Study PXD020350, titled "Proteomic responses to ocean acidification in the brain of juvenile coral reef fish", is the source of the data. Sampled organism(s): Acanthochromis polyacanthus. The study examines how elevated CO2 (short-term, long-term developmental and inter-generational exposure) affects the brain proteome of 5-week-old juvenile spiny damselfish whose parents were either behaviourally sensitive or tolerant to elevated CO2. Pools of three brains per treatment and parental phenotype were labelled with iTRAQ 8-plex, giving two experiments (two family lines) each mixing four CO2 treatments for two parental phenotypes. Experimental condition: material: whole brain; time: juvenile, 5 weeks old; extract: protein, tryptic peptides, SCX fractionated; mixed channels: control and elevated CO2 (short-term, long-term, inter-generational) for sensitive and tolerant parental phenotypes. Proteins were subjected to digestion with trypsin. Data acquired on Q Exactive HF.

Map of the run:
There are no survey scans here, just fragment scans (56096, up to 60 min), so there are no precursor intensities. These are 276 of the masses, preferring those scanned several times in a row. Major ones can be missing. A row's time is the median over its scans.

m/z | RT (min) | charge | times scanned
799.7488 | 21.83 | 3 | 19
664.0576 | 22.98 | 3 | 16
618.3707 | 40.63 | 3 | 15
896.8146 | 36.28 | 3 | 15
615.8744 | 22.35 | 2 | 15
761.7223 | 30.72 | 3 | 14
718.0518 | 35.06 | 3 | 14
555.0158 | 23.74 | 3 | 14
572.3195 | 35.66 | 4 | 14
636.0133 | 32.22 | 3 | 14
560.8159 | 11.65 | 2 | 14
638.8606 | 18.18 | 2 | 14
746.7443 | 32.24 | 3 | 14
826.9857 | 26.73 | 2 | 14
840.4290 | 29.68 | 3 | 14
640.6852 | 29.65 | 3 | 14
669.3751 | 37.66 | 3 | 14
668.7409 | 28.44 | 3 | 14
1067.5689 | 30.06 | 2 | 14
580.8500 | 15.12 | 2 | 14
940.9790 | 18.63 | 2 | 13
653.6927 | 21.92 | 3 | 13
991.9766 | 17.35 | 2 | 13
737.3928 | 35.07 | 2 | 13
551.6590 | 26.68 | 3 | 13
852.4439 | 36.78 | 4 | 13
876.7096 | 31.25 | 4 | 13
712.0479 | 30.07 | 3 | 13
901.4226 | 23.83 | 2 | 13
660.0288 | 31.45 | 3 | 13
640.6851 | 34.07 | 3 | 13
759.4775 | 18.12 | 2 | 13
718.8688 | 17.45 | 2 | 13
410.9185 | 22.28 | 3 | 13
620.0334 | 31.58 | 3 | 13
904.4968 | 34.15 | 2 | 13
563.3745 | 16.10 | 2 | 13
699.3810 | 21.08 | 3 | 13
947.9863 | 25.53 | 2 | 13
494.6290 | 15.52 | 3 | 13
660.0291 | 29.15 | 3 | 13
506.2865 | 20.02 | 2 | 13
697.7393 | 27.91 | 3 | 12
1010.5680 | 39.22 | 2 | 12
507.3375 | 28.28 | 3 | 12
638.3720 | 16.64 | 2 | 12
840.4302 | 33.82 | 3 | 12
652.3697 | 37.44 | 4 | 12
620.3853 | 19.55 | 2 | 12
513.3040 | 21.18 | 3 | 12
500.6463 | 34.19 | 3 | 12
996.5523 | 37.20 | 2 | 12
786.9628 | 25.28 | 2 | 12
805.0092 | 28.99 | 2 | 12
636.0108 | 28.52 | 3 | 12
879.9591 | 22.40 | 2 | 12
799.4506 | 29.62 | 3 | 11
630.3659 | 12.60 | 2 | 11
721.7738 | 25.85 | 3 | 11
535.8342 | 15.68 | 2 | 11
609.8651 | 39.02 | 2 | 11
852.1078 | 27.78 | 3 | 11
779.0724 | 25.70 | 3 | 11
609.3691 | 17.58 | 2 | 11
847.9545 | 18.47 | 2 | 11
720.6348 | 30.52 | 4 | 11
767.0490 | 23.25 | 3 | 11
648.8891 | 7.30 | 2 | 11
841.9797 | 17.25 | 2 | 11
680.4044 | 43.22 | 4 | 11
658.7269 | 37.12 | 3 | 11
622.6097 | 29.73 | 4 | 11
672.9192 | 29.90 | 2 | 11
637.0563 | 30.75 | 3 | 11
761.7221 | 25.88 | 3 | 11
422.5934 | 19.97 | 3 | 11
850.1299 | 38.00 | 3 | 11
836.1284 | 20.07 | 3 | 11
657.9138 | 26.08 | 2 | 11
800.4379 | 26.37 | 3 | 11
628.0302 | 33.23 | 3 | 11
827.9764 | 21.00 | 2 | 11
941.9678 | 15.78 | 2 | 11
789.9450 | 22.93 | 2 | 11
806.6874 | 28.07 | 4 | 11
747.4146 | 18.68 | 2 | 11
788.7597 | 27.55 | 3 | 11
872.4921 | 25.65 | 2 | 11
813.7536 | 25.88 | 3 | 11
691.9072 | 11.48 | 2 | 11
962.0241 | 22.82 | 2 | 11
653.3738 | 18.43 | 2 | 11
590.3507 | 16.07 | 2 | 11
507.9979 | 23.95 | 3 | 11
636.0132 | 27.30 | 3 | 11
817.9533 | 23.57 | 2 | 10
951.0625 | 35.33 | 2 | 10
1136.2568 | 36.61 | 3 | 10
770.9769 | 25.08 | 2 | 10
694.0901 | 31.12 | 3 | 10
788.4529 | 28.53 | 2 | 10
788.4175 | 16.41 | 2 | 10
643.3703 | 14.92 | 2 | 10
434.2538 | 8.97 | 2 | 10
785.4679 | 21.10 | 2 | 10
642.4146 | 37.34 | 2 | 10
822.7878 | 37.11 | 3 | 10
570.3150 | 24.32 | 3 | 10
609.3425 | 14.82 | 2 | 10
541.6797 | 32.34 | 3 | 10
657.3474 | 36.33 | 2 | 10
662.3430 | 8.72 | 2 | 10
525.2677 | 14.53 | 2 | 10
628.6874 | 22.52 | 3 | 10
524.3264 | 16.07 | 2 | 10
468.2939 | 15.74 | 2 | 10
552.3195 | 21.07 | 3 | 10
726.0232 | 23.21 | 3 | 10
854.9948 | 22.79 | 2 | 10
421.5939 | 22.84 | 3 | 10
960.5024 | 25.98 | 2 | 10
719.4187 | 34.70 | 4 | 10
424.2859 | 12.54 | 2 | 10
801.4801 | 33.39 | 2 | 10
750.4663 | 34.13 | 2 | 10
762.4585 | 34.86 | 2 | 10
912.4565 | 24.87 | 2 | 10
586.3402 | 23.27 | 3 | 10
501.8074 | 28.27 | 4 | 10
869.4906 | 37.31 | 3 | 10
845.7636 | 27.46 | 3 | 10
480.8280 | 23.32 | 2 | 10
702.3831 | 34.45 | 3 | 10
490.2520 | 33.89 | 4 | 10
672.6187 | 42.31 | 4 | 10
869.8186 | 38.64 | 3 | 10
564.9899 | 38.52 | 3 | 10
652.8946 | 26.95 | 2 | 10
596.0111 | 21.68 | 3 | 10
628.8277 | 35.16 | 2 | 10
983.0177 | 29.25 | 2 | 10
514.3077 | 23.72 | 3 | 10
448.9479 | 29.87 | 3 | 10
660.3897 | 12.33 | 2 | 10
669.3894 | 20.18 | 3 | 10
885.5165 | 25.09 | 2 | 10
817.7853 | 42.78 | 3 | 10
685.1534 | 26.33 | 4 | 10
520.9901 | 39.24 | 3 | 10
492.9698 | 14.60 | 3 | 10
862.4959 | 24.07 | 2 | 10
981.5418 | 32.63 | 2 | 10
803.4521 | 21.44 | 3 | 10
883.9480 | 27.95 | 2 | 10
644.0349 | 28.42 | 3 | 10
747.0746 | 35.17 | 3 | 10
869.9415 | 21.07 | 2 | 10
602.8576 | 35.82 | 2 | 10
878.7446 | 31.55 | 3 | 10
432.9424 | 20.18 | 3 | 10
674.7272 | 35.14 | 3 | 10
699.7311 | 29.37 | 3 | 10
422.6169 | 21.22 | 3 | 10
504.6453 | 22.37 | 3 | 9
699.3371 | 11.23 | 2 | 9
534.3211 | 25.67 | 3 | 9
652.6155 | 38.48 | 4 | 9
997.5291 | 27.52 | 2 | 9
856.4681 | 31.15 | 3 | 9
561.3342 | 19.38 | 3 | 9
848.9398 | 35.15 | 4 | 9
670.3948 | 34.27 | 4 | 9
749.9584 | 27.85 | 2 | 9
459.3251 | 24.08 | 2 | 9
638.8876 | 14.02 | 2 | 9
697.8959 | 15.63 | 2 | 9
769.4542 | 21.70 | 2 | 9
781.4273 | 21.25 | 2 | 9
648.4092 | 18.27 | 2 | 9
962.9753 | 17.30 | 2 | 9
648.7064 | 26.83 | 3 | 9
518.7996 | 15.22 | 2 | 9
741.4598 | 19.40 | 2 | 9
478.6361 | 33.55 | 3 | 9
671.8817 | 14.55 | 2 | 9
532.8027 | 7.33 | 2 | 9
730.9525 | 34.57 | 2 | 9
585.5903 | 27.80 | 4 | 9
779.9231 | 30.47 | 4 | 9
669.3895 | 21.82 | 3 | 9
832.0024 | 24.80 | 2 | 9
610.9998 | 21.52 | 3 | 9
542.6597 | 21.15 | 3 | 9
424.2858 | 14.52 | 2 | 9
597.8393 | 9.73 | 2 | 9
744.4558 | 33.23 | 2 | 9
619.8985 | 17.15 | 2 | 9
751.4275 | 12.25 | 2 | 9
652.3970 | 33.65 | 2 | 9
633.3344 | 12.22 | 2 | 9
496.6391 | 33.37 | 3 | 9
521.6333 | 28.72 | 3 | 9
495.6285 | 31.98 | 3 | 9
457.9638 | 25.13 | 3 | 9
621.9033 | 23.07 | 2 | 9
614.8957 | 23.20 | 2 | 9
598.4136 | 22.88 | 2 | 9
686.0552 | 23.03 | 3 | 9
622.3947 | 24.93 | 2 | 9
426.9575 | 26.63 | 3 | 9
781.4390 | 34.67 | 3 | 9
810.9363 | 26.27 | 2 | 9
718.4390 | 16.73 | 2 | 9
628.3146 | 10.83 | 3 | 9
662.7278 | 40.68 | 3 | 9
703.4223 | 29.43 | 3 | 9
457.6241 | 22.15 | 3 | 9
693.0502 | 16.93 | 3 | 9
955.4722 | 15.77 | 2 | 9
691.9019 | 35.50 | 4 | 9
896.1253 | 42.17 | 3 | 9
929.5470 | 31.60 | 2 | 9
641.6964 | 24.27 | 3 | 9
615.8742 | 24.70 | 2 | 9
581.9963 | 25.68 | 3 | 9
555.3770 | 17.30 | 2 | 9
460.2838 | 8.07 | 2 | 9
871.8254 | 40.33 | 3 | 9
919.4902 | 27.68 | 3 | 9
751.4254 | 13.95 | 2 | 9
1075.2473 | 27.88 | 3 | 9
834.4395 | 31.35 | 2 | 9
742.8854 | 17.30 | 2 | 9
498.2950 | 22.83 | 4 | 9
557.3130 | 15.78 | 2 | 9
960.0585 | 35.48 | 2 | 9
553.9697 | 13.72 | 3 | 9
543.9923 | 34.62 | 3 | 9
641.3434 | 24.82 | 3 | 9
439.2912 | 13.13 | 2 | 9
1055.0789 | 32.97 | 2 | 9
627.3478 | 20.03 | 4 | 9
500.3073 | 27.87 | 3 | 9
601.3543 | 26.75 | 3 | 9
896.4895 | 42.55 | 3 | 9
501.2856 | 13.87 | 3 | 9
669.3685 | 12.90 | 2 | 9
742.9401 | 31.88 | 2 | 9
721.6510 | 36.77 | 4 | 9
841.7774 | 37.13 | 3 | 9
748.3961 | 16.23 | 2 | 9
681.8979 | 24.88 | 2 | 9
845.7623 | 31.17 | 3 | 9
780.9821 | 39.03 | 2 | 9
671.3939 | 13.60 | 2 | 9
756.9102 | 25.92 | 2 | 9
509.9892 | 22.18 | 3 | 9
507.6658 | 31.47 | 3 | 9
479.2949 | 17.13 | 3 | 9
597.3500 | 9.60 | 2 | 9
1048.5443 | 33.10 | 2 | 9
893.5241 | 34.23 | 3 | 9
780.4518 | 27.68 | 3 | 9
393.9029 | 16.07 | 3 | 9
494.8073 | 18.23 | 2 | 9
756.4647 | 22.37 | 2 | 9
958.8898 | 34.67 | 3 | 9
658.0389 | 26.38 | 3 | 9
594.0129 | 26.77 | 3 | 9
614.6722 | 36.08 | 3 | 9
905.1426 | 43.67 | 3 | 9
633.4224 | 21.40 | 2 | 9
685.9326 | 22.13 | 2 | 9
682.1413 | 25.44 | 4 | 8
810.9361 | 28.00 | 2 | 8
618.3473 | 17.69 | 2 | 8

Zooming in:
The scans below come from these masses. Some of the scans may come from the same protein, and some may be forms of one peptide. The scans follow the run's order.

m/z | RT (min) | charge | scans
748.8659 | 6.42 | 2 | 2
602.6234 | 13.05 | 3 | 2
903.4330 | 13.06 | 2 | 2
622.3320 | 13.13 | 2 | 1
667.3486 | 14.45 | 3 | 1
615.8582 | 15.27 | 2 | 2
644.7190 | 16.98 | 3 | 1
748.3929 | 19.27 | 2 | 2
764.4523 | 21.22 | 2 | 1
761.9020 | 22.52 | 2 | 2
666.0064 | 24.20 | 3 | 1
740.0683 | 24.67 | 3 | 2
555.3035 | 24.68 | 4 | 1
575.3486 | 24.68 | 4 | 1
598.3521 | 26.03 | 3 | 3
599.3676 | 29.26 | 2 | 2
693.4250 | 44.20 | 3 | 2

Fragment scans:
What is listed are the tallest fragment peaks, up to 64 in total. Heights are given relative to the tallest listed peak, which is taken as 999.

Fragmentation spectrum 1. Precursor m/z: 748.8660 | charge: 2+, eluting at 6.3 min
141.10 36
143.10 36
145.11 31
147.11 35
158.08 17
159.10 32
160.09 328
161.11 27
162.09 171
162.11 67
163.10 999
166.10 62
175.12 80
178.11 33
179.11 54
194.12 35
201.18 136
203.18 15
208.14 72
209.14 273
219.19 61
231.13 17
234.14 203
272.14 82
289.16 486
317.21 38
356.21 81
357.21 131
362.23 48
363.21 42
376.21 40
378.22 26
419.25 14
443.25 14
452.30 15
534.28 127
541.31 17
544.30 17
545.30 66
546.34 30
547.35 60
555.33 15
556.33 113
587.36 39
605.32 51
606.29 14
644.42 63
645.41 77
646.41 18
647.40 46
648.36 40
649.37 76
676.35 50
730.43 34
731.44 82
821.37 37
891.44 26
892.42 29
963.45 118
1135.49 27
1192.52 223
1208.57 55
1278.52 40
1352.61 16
Interpretation: (+304.21)-GGDAASGATTDNR
Chance of being right: 99%
Source protein: Neuropilin (A0A3Q1EDZ5)
Annotation: 175.12 y1 | 272.14 y2-17 | 289.16 y2 | 362.23 b1 | 419.25 b2 | 534.28 b3 | 605.32 b4 | 606.29 y5 | 648.36 a5 | 676.35 b5 | 821.37 y8 | 891.44 b8 | 892.42 y9 | 963.45 y10 | 1135.49 y12 | 1208.57 b11

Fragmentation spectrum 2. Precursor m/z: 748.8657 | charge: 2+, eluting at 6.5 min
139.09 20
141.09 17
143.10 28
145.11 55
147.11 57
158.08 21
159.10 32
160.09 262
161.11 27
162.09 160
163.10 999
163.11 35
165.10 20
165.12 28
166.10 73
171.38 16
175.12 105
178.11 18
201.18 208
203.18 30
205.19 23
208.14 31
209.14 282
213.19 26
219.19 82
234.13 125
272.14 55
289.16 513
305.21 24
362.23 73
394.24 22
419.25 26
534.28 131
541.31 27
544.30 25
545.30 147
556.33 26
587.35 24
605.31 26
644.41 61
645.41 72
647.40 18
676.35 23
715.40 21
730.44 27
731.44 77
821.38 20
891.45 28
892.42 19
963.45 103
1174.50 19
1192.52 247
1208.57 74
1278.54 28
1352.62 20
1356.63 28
The same precursor as scan 1 and at about the same time. Shared peaks include that scan's b5, b8, b11, y1, y2, y8, y9 and y10.
Interpretation: (+304.21)-GGDAASGATTDNR
Chance of being right: 99%
Source protein: Neuropilin (A0A3Q1EDZ5)
Annotation: 175.12 y1 | 272.14 y2-17 | 289.16 y2 | 305.21 cleaved tag | 362.23 b1 | 419.25 b2 | 534.28 b3 | 605.31 b4 | 676.35 b5 | 821.38 y8 | 891.45 b8 | 892.42 y9 | 963.45 y10 | 1208.57 b11

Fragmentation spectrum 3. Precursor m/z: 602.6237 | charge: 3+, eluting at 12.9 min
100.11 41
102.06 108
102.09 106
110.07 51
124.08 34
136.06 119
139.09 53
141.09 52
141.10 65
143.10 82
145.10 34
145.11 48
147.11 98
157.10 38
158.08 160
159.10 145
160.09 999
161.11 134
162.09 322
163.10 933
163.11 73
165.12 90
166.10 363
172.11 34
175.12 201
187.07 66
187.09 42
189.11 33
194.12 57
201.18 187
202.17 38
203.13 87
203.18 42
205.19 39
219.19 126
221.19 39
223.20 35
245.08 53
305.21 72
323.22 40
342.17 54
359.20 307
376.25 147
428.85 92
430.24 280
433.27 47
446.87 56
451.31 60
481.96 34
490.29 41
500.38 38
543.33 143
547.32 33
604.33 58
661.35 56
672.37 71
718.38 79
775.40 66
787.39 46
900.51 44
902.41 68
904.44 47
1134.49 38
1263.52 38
Interpretation: (+304.21)-AGGGGGGGEDDELAPSR
Chance of being right: 99%
Source protein: Tyrosine--tRNA ligase (A0A3Q1FK66)
Annotation: 102.06 imm. E | 175.12 y1 | 342.17 y3-17 | 359.20 y3 | 376.25 b1 | 430.24 y4 | 433.27 b2 | 490.29 b3 | 543.33 y5 | 547.32 b4 | 604.33 b5 | 661.35 b6 | 672.37 y6 | 718.38 b7 | 775.40 b8 | 787.39 y7 | 902.41 y8 | 904.44 b9 | 1134.49 b11 | 1263.52 b12

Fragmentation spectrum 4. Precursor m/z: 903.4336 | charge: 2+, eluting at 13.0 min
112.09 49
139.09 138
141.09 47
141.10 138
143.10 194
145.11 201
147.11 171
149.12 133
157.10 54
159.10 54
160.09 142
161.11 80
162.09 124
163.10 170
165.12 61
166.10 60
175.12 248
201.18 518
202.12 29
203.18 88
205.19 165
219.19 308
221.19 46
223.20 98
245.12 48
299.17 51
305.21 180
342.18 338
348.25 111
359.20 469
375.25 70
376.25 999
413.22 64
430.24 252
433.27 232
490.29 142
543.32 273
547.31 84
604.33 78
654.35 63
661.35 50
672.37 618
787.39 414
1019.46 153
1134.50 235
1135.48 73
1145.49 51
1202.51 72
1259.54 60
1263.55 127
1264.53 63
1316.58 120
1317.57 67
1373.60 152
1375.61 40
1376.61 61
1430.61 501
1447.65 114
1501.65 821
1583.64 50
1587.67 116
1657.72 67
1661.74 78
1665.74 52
The same neutral mass as scan 3, in a different charge state and at about the same time. Recurring here: scan 3's b11, b12, y1, y3, y4, y5, y6 and y7.
Interpretation: (+304.21)-AGGGGGGGEDDELAPSR
Chance of being right: 99%
Source protein: Tyrosine--tRNA ligase (A0A3Q1FK66)
Annotation: 112.09 imm. R-17 | 175.12 y1 | 245.12 y2-17 | 305.21 cleaved tag | 342.18 y3-17 | 348.25 a1 | 359.20 y3 | 376.25 b1 | 413.22 y4-17 | 430.24 y4 | 433.27 b2 | 490.29 b3 | 543.32 y5 | 547.31 b4 | 604.33 b5 | 654.35 y6-18 | 661.35 b6 | 672.37 y6 | 787.39 y7 | 1019.46 b10 | 1134.50 b11 | 1145.49 y11 | 1202.51 y12 | 1259.54 y13 | 1263.55 b12 | 1316.58 y14 | 1373.60 y15 | 1376.61 b13 | 1430.61 y16 | 1447.65 b14

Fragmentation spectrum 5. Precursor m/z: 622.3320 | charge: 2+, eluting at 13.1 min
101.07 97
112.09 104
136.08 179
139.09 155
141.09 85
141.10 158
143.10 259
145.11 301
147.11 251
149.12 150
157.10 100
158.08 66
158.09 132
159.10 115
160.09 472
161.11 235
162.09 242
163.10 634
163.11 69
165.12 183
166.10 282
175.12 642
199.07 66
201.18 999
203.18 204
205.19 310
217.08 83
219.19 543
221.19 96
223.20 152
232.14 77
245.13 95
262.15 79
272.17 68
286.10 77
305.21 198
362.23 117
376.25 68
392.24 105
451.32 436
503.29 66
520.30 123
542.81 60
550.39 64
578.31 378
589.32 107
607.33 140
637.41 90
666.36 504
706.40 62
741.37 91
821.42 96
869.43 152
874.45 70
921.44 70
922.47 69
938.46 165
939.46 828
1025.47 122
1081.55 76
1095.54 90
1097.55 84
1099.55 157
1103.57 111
Interpretation: (+304.21)-GTDYQLSR
Chance of being right: 99%
Source protein: Tyrosine--tRNA ligase (A0A3Q1FK66)
Annotation: 101.07 imm. Q | 112.09 imm. R-17 | 136.08 imm. Y | 158.09 y1-17 | 175.12 y1 | 245.13 y2-17 | 262.15 y2 | 305.21 cleaved tag | 362.23 b1 | 503.29 y4 | 578.31 b3 | 666.36 y5 | 741.37 b4 | 869.43 b5

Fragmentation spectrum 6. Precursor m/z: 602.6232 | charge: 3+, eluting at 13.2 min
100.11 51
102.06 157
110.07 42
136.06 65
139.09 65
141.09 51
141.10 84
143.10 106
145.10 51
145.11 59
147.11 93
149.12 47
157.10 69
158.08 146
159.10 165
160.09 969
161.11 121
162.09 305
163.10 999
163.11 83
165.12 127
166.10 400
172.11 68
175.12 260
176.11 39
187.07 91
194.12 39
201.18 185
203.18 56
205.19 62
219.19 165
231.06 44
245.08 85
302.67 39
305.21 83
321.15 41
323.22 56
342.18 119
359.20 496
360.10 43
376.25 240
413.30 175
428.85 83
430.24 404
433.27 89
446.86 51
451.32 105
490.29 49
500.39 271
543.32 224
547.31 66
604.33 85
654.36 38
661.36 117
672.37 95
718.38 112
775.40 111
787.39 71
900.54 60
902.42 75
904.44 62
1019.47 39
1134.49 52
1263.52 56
The same precursor as scan 3 and at about the same time. Shared peaks include scan 3's b12, y1, y3, y4, y5, y6, y7 and y8.
Interpretation: (+304.21)-AGGGGGGGEDDELAPSR
Chance of being right: 99%
Source protein: Tyrosine--tRNA ligase (A0A3Q1FK66)
Annotation: 102.06 imm. E | 175.12 y1 | 305.21 cleaved tag | 342.18 y3-17 | 359.20 y3 | 360.10 EDD internal | 376.25 b1 | 430.24 y4 | 433.27 b2 | 490.29 b3 | 543.32 y5 | 547.31 b4 | 604.33 b5 | 654.36 y6-18 | 661.36 b6 | 672.37 y6 | 718.38 b7 | 775.40 b8 | 787.39 y7 | 902.42 y8 | 904.44 b9 | 1019.47 b10 | 1134.49 b11 | 1263.52 b12

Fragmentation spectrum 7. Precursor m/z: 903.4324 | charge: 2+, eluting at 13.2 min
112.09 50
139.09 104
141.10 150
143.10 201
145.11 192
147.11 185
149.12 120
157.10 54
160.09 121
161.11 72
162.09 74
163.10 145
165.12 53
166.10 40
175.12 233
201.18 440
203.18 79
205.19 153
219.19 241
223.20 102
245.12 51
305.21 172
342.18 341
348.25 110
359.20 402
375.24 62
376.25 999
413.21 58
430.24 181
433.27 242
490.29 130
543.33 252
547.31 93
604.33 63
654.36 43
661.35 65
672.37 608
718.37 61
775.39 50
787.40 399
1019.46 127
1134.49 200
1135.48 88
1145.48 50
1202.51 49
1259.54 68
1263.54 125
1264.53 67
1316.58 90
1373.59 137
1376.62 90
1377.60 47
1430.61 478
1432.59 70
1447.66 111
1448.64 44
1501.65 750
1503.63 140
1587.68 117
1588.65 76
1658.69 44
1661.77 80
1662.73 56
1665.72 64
Same neutral mass as scan 3, at another charge and at about the same time. Recurring here: scan 3's b11, b12, y1, y3, y4, y5, y6 and y7.
Interpretation: (+304.21)-AGGGGGGGEDDELAPSR
Chance of being right: 99%
Source protein: Tyrosine--tRNA ligase (A0A3Q1FK66)
Annotation: 112.09 imm. R-17 | 175.12 y1 | 245.12 y2-17 | 305.21 cleaved tag | 342.18 y3-17 | 348.25 a1 | 359.20 y3 | 376.25 b1 | 413.21 y4-17 | 430.24 y4 | 433.27 b2 | 490.29 b3 | 543.33 y5 | 547.31 b4 | 604.33 b5 | 654.36 y6-18 | 661.35 b6 | 672.37 y6 | 718.37 b7 | 775.39 b8 | 787.40 y7 | 1019.46 b10 | 1134.49 b11 | 1202.51 y12 | 1259.54 y13 | 1263.54 b12 | 1316.58 y14 | 1373.59 y15 | 1376.62 b13 | 1430.61 y16 | 1447.66 b14

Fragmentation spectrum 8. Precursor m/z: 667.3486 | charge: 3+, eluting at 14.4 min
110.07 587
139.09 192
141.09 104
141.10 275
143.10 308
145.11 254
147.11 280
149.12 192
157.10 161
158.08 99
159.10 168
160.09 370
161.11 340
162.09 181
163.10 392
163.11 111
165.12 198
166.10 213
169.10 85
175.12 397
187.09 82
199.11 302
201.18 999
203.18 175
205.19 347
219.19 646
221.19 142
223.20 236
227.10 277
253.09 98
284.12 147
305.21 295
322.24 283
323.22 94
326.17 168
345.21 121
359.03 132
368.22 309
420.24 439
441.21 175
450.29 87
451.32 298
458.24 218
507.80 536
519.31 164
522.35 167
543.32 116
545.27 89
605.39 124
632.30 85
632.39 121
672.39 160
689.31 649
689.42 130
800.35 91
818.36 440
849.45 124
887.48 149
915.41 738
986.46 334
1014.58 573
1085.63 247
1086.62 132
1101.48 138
Interpretation: (+304.21)-RVEPLDAPEGSSPGER
Chance of being right: 99%
Source protein: Tyrosine--tRNA ligase (A0A3Q1FK66)
Annotation: 175.12 y1 | 284.12 DAP internal | 305.21 cleaved tag | 326.17 VEP internal | 345.21 b3^2 | 441.21 y4-17 | 450.29 b5^2 | 458.24 y4 | 507.80 b6^2 | 543.32 b7^2 | 545.27 y5 | 632.30 y6 | 672.39 b3-17 | 689.31 y7 | 689.42 b3 | 800.35 y8-18 | 818.36 y8 | 915.41 y9 | 986.46 y10 | 1014.58 b6 | 1085.63 b7 | 1101.48 y11

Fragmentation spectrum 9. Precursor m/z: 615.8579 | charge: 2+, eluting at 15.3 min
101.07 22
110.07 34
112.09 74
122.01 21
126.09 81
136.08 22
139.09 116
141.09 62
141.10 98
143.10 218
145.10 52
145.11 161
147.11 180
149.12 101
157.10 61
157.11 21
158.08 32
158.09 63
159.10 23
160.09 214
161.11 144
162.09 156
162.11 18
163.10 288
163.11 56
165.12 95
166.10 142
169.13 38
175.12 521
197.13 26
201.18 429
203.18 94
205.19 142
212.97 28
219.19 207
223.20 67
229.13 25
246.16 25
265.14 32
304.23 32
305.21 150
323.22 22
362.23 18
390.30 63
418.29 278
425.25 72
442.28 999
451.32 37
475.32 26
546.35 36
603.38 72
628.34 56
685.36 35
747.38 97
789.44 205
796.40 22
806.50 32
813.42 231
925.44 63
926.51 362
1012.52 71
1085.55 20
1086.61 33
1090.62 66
Interpretation: (+304.21)-IQAGDPVAR
Chance of being right: 95%
Source protein: DNA-directed RNA polymerases I, II, and III subunit RPABC1 (A0A3Q1F2K7)
Annotation: 101.07 imm. Q | 112.09 imm. R-17 | 157.11 y1-18 | 158.09 y1-17 | 175.12 y1 | 229.13 y2-17 | 246.16 y2 | 305.21 cleaved tag | 390.30 a1 | 418.29 b1 | 425.25 y4-17 | 442.28 y4 | 546.35 b2 | 685.36 y7 | 789.44 b5 | 796.40 y8-17 | 813.42 y8

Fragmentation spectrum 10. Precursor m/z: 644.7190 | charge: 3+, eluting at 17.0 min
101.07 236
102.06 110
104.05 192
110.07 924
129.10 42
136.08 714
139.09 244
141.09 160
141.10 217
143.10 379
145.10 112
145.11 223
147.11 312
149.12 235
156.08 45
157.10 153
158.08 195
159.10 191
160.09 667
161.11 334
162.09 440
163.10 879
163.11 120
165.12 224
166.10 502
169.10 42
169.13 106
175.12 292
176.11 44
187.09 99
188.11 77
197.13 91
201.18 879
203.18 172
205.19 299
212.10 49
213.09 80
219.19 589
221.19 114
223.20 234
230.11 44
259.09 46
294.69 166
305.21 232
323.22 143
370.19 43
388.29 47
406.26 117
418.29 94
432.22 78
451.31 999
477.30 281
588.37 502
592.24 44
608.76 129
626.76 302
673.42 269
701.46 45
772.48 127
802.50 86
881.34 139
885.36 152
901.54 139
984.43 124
Interpretation: (+304.21)-TAPVVETQTLHK(+304.21)
Chance of being right: 99%
Source protein: GRAM domain containing 1A (A0A3Q1FYI5)
Annotation: 101.07 imm. Q | 102.06 imm. E | 110.07 imm. H | 294.69 y2^2 | 305.21 cleaved tag | 406.26 b1 | 451.31 y1 | 477.30 b2 | 588.37 y2 | 673.42 b4 | 701.46 y3 | 772.48 b5 | 802.50 y4 | 901.54 b6

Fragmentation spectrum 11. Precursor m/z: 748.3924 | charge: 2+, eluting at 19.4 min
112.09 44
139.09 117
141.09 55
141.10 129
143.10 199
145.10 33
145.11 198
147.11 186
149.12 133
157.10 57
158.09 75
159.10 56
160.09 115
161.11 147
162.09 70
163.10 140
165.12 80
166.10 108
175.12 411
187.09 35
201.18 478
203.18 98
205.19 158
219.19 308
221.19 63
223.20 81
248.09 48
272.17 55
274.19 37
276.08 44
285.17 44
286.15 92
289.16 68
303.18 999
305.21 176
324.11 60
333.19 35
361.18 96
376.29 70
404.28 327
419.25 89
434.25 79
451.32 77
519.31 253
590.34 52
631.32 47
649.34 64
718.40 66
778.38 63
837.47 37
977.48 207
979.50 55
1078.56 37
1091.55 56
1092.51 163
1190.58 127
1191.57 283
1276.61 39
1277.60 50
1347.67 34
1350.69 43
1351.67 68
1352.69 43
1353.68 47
Interpretation: (+304.21)-VDAQFGGVDQR
Chance of being right: 99%
Source protein: Tyrosine--tRNA ligase (A0A3Q1FK66)
Annotation: 112.09 imm. R-17 | 158.09 y1-17 | 175.12 y1 | 285.17 y2-18 | 286.15 y2-17 | 303.18 y2 | 305.21 cleaved tag | 376.29 a1 | 404.28 b1 | 519.31 b2 | 590.34 b3 | 631.32 y6 | 718.40 b4 | 778.38 y7 | 977.48 y9 | 1092.51 y10

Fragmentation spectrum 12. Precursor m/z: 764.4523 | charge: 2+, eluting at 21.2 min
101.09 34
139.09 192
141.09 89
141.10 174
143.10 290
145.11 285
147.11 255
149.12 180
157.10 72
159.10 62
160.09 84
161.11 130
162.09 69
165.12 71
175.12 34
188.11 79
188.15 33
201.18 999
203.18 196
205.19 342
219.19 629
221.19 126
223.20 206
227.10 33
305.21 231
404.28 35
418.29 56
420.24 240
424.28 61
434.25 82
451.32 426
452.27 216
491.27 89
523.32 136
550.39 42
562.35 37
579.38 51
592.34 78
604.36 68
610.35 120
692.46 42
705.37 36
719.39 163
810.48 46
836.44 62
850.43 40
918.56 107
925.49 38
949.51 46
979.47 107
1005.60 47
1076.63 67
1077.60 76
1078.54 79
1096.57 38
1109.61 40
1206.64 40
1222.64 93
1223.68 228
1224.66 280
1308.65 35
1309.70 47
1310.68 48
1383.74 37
Interpretation: (+304.21)-FASPELQK(+304.21)
Chance of being right: 99%
Source protein: Tyrosine--tRNA ligase (A0A3Q1FK66)
Annotation: 305.21 cleaved tag | 424.28 a1 | 451.32 y1 | 523.32 b2 | 562.35 y2-17 | 579.38 y2 | 592.34 b3-18 | 610.35 b3 | 692.46 y3 | 836.44 b5 | 918.56 y5 | 949.51 b6 | 1005.60 y6 | 1076.63 y7 | 1077.60 b7
Another precursor seems to contribute: (+304.21)-DALDMEVK(+304.21) [z=2] - 491.27 b2 | 550.39 y2 | 719.39 b4 | 850.43 b5 | 979.47 b6 | 1078.54 b7

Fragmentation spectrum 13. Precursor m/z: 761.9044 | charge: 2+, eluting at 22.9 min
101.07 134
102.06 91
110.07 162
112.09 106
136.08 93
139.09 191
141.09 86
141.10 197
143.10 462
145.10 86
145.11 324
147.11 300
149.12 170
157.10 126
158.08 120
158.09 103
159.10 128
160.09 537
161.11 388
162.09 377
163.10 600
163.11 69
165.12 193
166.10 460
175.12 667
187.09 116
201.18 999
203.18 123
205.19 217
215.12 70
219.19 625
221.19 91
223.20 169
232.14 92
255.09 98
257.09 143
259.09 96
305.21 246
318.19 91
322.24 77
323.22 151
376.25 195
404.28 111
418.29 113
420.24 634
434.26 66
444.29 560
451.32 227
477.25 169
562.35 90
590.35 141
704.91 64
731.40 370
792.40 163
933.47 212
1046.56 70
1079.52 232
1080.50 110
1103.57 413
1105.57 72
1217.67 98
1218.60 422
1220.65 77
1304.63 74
Interpretation: (+304.21)-DGISDTADVLGR
Chance of being right: 99%
Source protein: Neuropilin (A0A3Q1EDZ5)
Annotation: 112.09 imm. R-17 | 158.09 y1-17 | 175.12 y1 | 215.12 y2-17 | 232.14 y2 | 305.21 cleaved tag | 420.24 b1 | 444.29 y4 | 562.35 a3 | 590.35 b3 | 731.40 y7 | 792.40 b5 | 933.47 y9 | 1046.56 y10 | 1079.52 b8 | 1103.57 y11

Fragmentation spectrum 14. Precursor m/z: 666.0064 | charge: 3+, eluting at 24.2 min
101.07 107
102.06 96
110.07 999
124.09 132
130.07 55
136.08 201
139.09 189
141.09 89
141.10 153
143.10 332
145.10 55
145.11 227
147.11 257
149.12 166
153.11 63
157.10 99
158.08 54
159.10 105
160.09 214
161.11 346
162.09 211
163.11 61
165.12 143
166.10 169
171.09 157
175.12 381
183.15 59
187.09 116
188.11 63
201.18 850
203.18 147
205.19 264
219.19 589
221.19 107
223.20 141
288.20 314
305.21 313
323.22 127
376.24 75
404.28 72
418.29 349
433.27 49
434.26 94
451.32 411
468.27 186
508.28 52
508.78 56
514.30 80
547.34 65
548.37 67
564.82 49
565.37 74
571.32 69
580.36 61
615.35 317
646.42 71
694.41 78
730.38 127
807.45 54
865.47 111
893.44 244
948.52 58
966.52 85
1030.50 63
Interpretation: (+304.21)-IFEGNTHYDTPELR
Chance of being right: 99%
Source protein: Neuropilin (A0A3Q1EDZ5)
Annotation: 102.06 imm. E | 110.07 imm. H | 136.08 imm. Y | 175.12 y1 | 288.20 y2 | 418.29 b1 | 514.30 y4 | 565.37 b2 | 615.35 y5 | 694.41 b3 | 730.38 y6 | 865.47 b5 | 893.44 y7 | 948.52 b6-18 | 966.52 b6 | 1030.50 y8

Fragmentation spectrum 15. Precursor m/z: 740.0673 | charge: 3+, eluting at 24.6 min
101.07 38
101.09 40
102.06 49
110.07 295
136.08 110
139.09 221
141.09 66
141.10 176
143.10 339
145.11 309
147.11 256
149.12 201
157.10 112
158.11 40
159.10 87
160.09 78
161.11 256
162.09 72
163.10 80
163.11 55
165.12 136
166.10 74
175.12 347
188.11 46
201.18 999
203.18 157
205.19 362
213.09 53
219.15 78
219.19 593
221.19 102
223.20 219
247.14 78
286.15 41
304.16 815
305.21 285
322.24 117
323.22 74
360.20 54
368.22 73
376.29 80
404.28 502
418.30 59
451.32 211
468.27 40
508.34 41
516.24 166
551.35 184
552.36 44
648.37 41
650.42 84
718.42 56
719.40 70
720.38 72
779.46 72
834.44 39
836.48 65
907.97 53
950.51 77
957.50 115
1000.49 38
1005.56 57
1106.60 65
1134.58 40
Interpretation: (+304.21)-VFVEGFETGK(+304.21)PDER
Chance of being right: 99%
Source protein: Tyrosine--tRNA ligase (A0A3Q1FK66)
Annotation: 102.06 imm. E | 175.12 y1 | 286.15 y2-18 | 304.16 y2 | 305.21 cleaved tag | 376.29 a1 | 404.28 b1 | 516.24 y4 | 551.35 b2 | 650.42 b3 | 720.38 y10^2 | 779.46 b4 | 834.44 y12^2 | 836.48 b5 | 907.97 y13^2 | 1005.56 y6 | 1106.60 y7

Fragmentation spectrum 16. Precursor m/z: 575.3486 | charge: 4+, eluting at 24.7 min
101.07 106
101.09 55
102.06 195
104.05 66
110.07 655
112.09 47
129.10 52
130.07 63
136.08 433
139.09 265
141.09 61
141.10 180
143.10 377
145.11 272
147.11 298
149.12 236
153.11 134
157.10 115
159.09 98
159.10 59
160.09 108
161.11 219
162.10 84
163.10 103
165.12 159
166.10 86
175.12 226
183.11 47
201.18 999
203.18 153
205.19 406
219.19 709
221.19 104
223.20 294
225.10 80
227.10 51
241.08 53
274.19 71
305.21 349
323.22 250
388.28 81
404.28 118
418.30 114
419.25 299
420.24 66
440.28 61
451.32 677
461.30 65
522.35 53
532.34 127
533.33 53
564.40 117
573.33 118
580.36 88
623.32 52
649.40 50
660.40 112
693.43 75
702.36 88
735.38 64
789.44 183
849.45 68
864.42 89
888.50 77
Interpretation: (+304.21)-NLQEVLGEDK(+304.21)LK(+304.21)
Chance of being right: 99%
Source protein: Tyrosine--tRNA ligase (A0A3Q1FK66)
Annotation: 101.07 imm. Q | 102.06 imm. E | 274.19 y2-17^2 | 305.21 cleaved tag | 419.25 b1 | 451.32 y1 | 532.34 b2 | 564.40 y2 | 649.40 y6^2 | 660.40 b3 | 789.44 b4 | 888.50 b5

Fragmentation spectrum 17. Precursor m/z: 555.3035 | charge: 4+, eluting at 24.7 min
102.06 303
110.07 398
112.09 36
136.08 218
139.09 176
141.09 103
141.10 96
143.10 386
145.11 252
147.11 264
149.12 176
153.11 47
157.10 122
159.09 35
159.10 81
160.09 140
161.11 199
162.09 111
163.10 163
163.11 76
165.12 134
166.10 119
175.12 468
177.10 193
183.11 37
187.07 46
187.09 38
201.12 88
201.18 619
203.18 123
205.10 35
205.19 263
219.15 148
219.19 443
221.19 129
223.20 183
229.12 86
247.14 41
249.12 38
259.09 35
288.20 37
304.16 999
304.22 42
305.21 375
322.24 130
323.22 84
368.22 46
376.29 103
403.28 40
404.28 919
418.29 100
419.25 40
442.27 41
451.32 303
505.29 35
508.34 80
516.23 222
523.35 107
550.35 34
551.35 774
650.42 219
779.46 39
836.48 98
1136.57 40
Same neutral mass as scan 15, in a different charge state and at about the same time. Recurring here: that scan's b1, b2, b3, b4, b5, y1, y2 and y4.
Interpretation: (+304.21)-VFVEGFETGK(+304.21)PDER
Chance of being right: 99%
Source protein: Tyrosine--tRNA ligase (A0A3Q1FK66)
Annotation: 102.06 imm. E | 112.09 imm. R-17 | 175.12 y1 | 304.16 y2 | 305.21 cleaved tag | 376.29 a1 | 404.28 b1 | 516.23 y4 | 523.35 a2 | 551.35 b2 | 650.42 b3 | 779.46 b4 | 836.48 b5

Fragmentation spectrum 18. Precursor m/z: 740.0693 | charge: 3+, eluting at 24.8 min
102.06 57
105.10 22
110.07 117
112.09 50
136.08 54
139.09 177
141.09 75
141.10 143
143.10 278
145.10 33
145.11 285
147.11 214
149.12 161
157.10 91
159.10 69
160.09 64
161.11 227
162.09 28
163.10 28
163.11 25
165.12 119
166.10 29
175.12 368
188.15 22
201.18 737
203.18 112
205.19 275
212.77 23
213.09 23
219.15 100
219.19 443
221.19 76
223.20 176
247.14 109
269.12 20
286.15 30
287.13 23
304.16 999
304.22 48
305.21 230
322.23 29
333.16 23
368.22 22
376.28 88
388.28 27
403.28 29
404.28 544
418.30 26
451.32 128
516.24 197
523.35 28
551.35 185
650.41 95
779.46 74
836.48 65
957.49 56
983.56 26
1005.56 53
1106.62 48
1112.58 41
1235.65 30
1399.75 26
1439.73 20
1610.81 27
Same neutral mass as scan 17, in a different charge state and at about the same time. The peaks in common include scan 17's b1, b2, b3, b4, b5, y1, y2 and y4.
Interpretation: (+304.21)-VFVEGFETGK(+304.21)PDER
Chance of being right: 99%
Source protein: Tyrosine--tRNA ligase (A0A3Q1FK66)
Annotation: 102.06 imm. E | 112.09 imm. R-17 | 175.12 y1 | 286.15 y2-18 | 287.13 y2-17 | 304.16 y2 | 305.21 cleaved tag | 376.28 a1 | 404.28 b1 | 516.24 y4 | 523.35 a2 | 551.35 b2 | 650.41 b3 | 779.46 b4 | 836.48 b5 | 983.56 b6 | 1005.56 y6 | 1106.62 y7 | 1112.58 b7 | 1235.65 y8 | 1439.73 y10

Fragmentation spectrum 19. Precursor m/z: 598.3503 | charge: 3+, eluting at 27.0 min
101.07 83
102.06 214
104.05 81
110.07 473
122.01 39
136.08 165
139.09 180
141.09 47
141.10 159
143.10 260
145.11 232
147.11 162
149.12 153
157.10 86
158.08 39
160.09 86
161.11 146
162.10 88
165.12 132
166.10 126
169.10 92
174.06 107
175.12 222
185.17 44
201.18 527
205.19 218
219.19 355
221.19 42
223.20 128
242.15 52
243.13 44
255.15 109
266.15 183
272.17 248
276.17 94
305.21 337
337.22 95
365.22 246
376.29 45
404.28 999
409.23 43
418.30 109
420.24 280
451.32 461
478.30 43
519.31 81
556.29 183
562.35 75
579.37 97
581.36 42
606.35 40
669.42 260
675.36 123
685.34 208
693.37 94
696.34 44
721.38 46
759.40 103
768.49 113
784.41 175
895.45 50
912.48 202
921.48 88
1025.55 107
Interpretation: (+304.21)-VPPAVLQVEFHPR
Chance of being right: 99%
Source protein: Zgc:101765 (A0A3Q1EQI3)
Annotation: 101.07 imm. Q | 102.06 imm. E | 110.07 imm. H | 175.12 y1 | 255.15 y2-17 | 266.15 PPA internal | 272.17 y2 | 365.22 PPAV internal | 376.29 a1 | 404.28 b1 | 409.23 y3 | 478.30 PPAVL internal | 556.29 y4 | 669.42 b4 | 685.34 y5 | 768.49 b5 | 784.41 y6 | 895.45 y7-17 | 912.48 y7 | 1025.55 y8

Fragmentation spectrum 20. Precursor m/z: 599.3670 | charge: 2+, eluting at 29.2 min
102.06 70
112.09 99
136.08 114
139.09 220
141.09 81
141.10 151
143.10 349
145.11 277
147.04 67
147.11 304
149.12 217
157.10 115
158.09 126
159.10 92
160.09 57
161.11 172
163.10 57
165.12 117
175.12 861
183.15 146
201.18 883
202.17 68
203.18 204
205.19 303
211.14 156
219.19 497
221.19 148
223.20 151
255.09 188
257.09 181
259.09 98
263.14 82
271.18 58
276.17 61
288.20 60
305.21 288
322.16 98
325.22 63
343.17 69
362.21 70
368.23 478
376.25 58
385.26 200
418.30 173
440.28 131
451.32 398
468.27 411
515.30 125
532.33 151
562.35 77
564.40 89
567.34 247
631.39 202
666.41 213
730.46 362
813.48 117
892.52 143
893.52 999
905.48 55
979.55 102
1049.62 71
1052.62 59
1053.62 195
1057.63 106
Interpretation: (+304.21)-YVVFPLR
Chance of being right: 99%
Source protein: Tyrosine--tRNA ligase (A0A3Q1FK66)
Annotation: 112.09 imm. R-17 | 136.08 imm. Y | 158.09 y1-17 | 175.12 y1 | 271.18 y2-17 | 288.20 y2 | 305.21 cleaved tag | 368.23 y3-17 | 385.26 y3 | 440.28 a1 | 468.27 b1 | 515.30 y4-17 | 532.33 y4 | 567.34 b2 | 631.39 y5 | 666.41 b3 | 730.46 y6 | 813.48 b4 | 892.52 b5-18

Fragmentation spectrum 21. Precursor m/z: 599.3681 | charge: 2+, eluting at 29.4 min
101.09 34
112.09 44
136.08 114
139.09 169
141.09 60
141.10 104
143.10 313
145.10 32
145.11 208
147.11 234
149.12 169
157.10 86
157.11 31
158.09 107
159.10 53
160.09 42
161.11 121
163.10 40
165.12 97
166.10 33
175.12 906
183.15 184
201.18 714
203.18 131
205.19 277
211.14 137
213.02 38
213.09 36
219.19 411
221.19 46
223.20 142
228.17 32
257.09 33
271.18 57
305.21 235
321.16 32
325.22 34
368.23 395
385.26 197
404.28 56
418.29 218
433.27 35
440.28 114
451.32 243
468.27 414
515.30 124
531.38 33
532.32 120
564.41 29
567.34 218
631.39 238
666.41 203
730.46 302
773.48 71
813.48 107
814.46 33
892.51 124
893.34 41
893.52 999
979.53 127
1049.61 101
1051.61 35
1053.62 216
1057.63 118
Same precursor as scan 20 and at about the same time. The peaks in common include that scan's b2, b3, b4, y1, y3, y4, y5 and y6.
Interpretation: (+304.21)-YVVFPLR
Chance of being right: 99%
Source protein: Tyrosine--tRNA ligase (A0A3Q1FK66)
Annotation: 112.09 imm. R-17 | 136.08 imm. Y | 157.11 y1-18 | 158.09 y1-17 | 175.12 y1 | 271.18 y2-17 | 305.21 cleaved tag | 368.23 y3-17 | 385.26 y3 | 440.28 a1 | 468.27 b1 | 515.30 y4-17 | 532.32 y4 | 567.34 b2 | 631.39 y5 | 666.41 b3 | 730.46 y6 | 813.48 b4

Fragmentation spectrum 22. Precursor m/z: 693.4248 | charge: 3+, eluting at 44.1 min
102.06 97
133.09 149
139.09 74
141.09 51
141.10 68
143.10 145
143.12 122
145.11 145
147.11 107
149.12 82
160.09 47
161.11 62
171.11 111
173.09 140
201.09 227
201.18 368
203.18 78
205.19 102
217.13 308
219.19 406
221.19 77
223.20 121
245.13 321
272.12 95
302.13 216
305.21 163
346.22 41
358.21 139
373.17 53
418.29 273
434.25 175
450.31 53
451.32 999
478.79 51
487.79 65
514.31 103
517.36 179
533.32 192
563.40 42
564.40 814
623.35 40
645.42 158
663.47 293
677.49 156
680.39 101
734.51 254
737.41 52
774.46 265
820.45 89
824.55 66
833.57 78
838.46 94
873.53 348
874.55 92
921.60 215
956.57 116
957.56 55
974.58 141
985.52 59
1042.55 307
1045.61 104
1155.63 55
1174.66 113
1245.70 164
Interpretation: (+304.21)-IVQEVTAEAVAVLK(+304.21)
Chance of being right: 99%
Source protein: Microtubule-associated protein (A0A3Q1FVM4)
Annotation: 102.06 imm. E | 143.12 AV-28 internal | 171.11 AV internal | 173.09 TA internal | 201.09 AE internal | 272.12 AEA internal | 302.13 TAE internal | 305.21 cleaved tag | 373.17 TAEA internal | 418.29 b1 | 451.32 y1 | 517.36 b2 | 564.40 y2 | 645.42 b3 | 663.47 y3 | 734.51 y4 | 774.46 b4 | 833.57 y5 | 873.53 b5 | 956.57 b6-18 | 957.56 b6-17 | 974.58 b6 | 1045.61 b7 | 1174.66 b8 | 1245.70 b9

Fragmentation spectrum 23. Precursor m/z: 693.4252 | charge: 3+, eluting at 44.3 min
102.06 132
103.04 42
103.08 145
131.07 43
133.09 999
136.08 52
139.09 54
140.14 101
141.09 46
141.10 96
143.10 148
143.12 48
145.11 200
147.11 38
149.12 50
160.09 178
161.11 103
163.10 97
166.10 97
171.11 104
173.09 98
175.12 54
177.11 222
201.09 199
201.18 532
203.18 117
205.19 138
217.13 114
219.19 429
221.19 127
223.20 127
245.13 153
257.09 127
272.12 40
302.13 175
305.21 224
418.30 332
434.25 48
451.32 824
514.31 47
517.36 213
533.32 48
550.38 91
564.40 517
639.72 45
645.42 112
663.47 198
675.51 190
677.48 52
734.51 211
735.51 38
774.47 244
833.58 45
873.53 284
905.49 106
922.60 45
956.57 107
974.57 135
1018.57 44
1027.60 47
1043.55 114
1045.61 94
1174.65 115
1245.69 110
The same precursor as scan 22 and at about the same time. Shared peaks include that scan's b7, b8, b9, y1, y2, y3, y4 and y5.
Interpretation: (+304.21)-IVQEVTAEAVAVLK(+304.21)
Chance of being right: 99%
Source protein: Microtubule-associated protein (A0A3Q1FVM4)
Annotation: 102.06 imm. E | 272.12 AEA internal | 302.13 TAE internal | 305.21 cleaved tag | 418.30 b1 | 451.32 y1 | 517.36 b2 | 564.40 y2 | 645.42 b3 | 663.47 y3 | 734.51 y4 | 774.47 b4 | 833.58 y5 | 873.53 b5 | 956.57 b6-18 | 974.57 b6 | 1027.60 b7-18 | 1045.61 b7 | 1174.65 b8 | 1245.69 b9

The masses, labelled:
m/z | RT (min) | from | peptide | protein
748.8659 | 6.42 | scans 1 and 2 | (+304.21)-GGDAASGATTDNR | Neuropilin (A0A3Q1EDZ5)
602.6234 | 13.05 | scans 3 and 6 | (+304.21)-AGGGGGGGEDDELAPSR | Tyrosine--tRNA ligase (A0A3Q1FK66)
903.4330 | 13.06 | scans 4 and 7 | (+304.21)-AGGGGGGGEDDELAPSR | Tyrosine--tRNA ligase (A0A3Q1FK66)
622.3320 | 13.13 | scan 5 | (+304.21)-GTDYQLSR | Tyrosine--tRNA ligase (A0A3Q1FK66)
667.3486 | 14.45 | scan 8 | (+304.21)-RVEPLDAPEGSSPGER | Tyrosine--tRNA ligase (A0A3Q1FK66)
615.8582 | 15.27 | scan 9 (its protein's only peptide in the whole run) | (+304.21)-IQAGDPVAR | DNA-directed RNA polymerases I, II, and III subunit RPABC1 (A0A3Q1F2K7) (rests on one peptide)
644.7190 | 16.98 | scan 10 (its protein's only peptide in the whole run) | (+304.21)-TAPVVETQTLHK(+304.21) | GRAM domain containing 1A (A0A3Q1FYI5) (rests on one peptide)
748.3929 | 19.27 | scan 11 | (+304.21)-VDAQFGGVDQR | Tyrosine--tRNA ligase (A0A3Q1FK66)
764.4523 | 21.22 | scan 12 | (+304.21)-FASPELQK(+304.21) | Tyrosine--tRNA ligase (A0A3Q1FK66)
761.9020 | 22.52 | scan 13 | (+304.21)-DGISDTADVLGR | Neuropilin (A0A3Q1EDZ5)
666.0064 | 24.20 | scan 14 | (+304.21)-IFEGNTHYDTPELR | Neuropilin (A0A3Q1EDZ5)
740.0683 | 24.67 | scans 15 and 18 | (+304.21)-VFVEGFETGK(+304.21)PDER | Tyrosine--tRNA ligase (A0A3Q1FK66)
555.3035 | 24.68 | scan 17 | (+304.21)-VFVEGFETGK(+304.21)PDER | Tyrosine--tRNA ligase (A0A3Q1FK66)
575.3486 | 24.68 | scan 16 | (+304.21)-NLQEVLGEDK(+304.21)LK(+304.21) | Tyrosine--tRNA ligase (A0A3Q1FK66)
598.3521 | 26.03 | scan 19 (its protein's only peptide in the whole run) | (+304.21)-VPPAVLQVEFHPR | Zgc:101765 (A0A3Q1EQI3) (rests on one peptide)
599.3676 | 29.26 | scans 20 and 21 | (+304.21)-YVVFPLR | Tyrosine--tRNA ligase (A0A3Q1FK66)
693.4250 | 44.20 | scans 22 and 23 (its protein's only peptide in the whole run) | (+304.21)-IVQEVTAEAVAVLK(+304.21) | Microtubule-associated protein (A0A3Q1FVM4) (rests on one peptide)

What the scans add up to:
- Scans 1, 2, 13 and 14: 3 peptides of Neuropilin (A0A3Q1EDZ5). These scans cover residues 91-102, 468-480 and 510-523 of its 841 residues.
- Scans 3, 4, 5, 6, 7, 8, 11, 12, 15, 16, 17, 18, 20 and 21: 8 peptides of Tyrosine--tRNA ligase (A0A3Q1FK66). These scans cover residues 17-28, 120-127, 179-189, 266-272, 328-335, 356-372 and 456-485 of its 533 residues.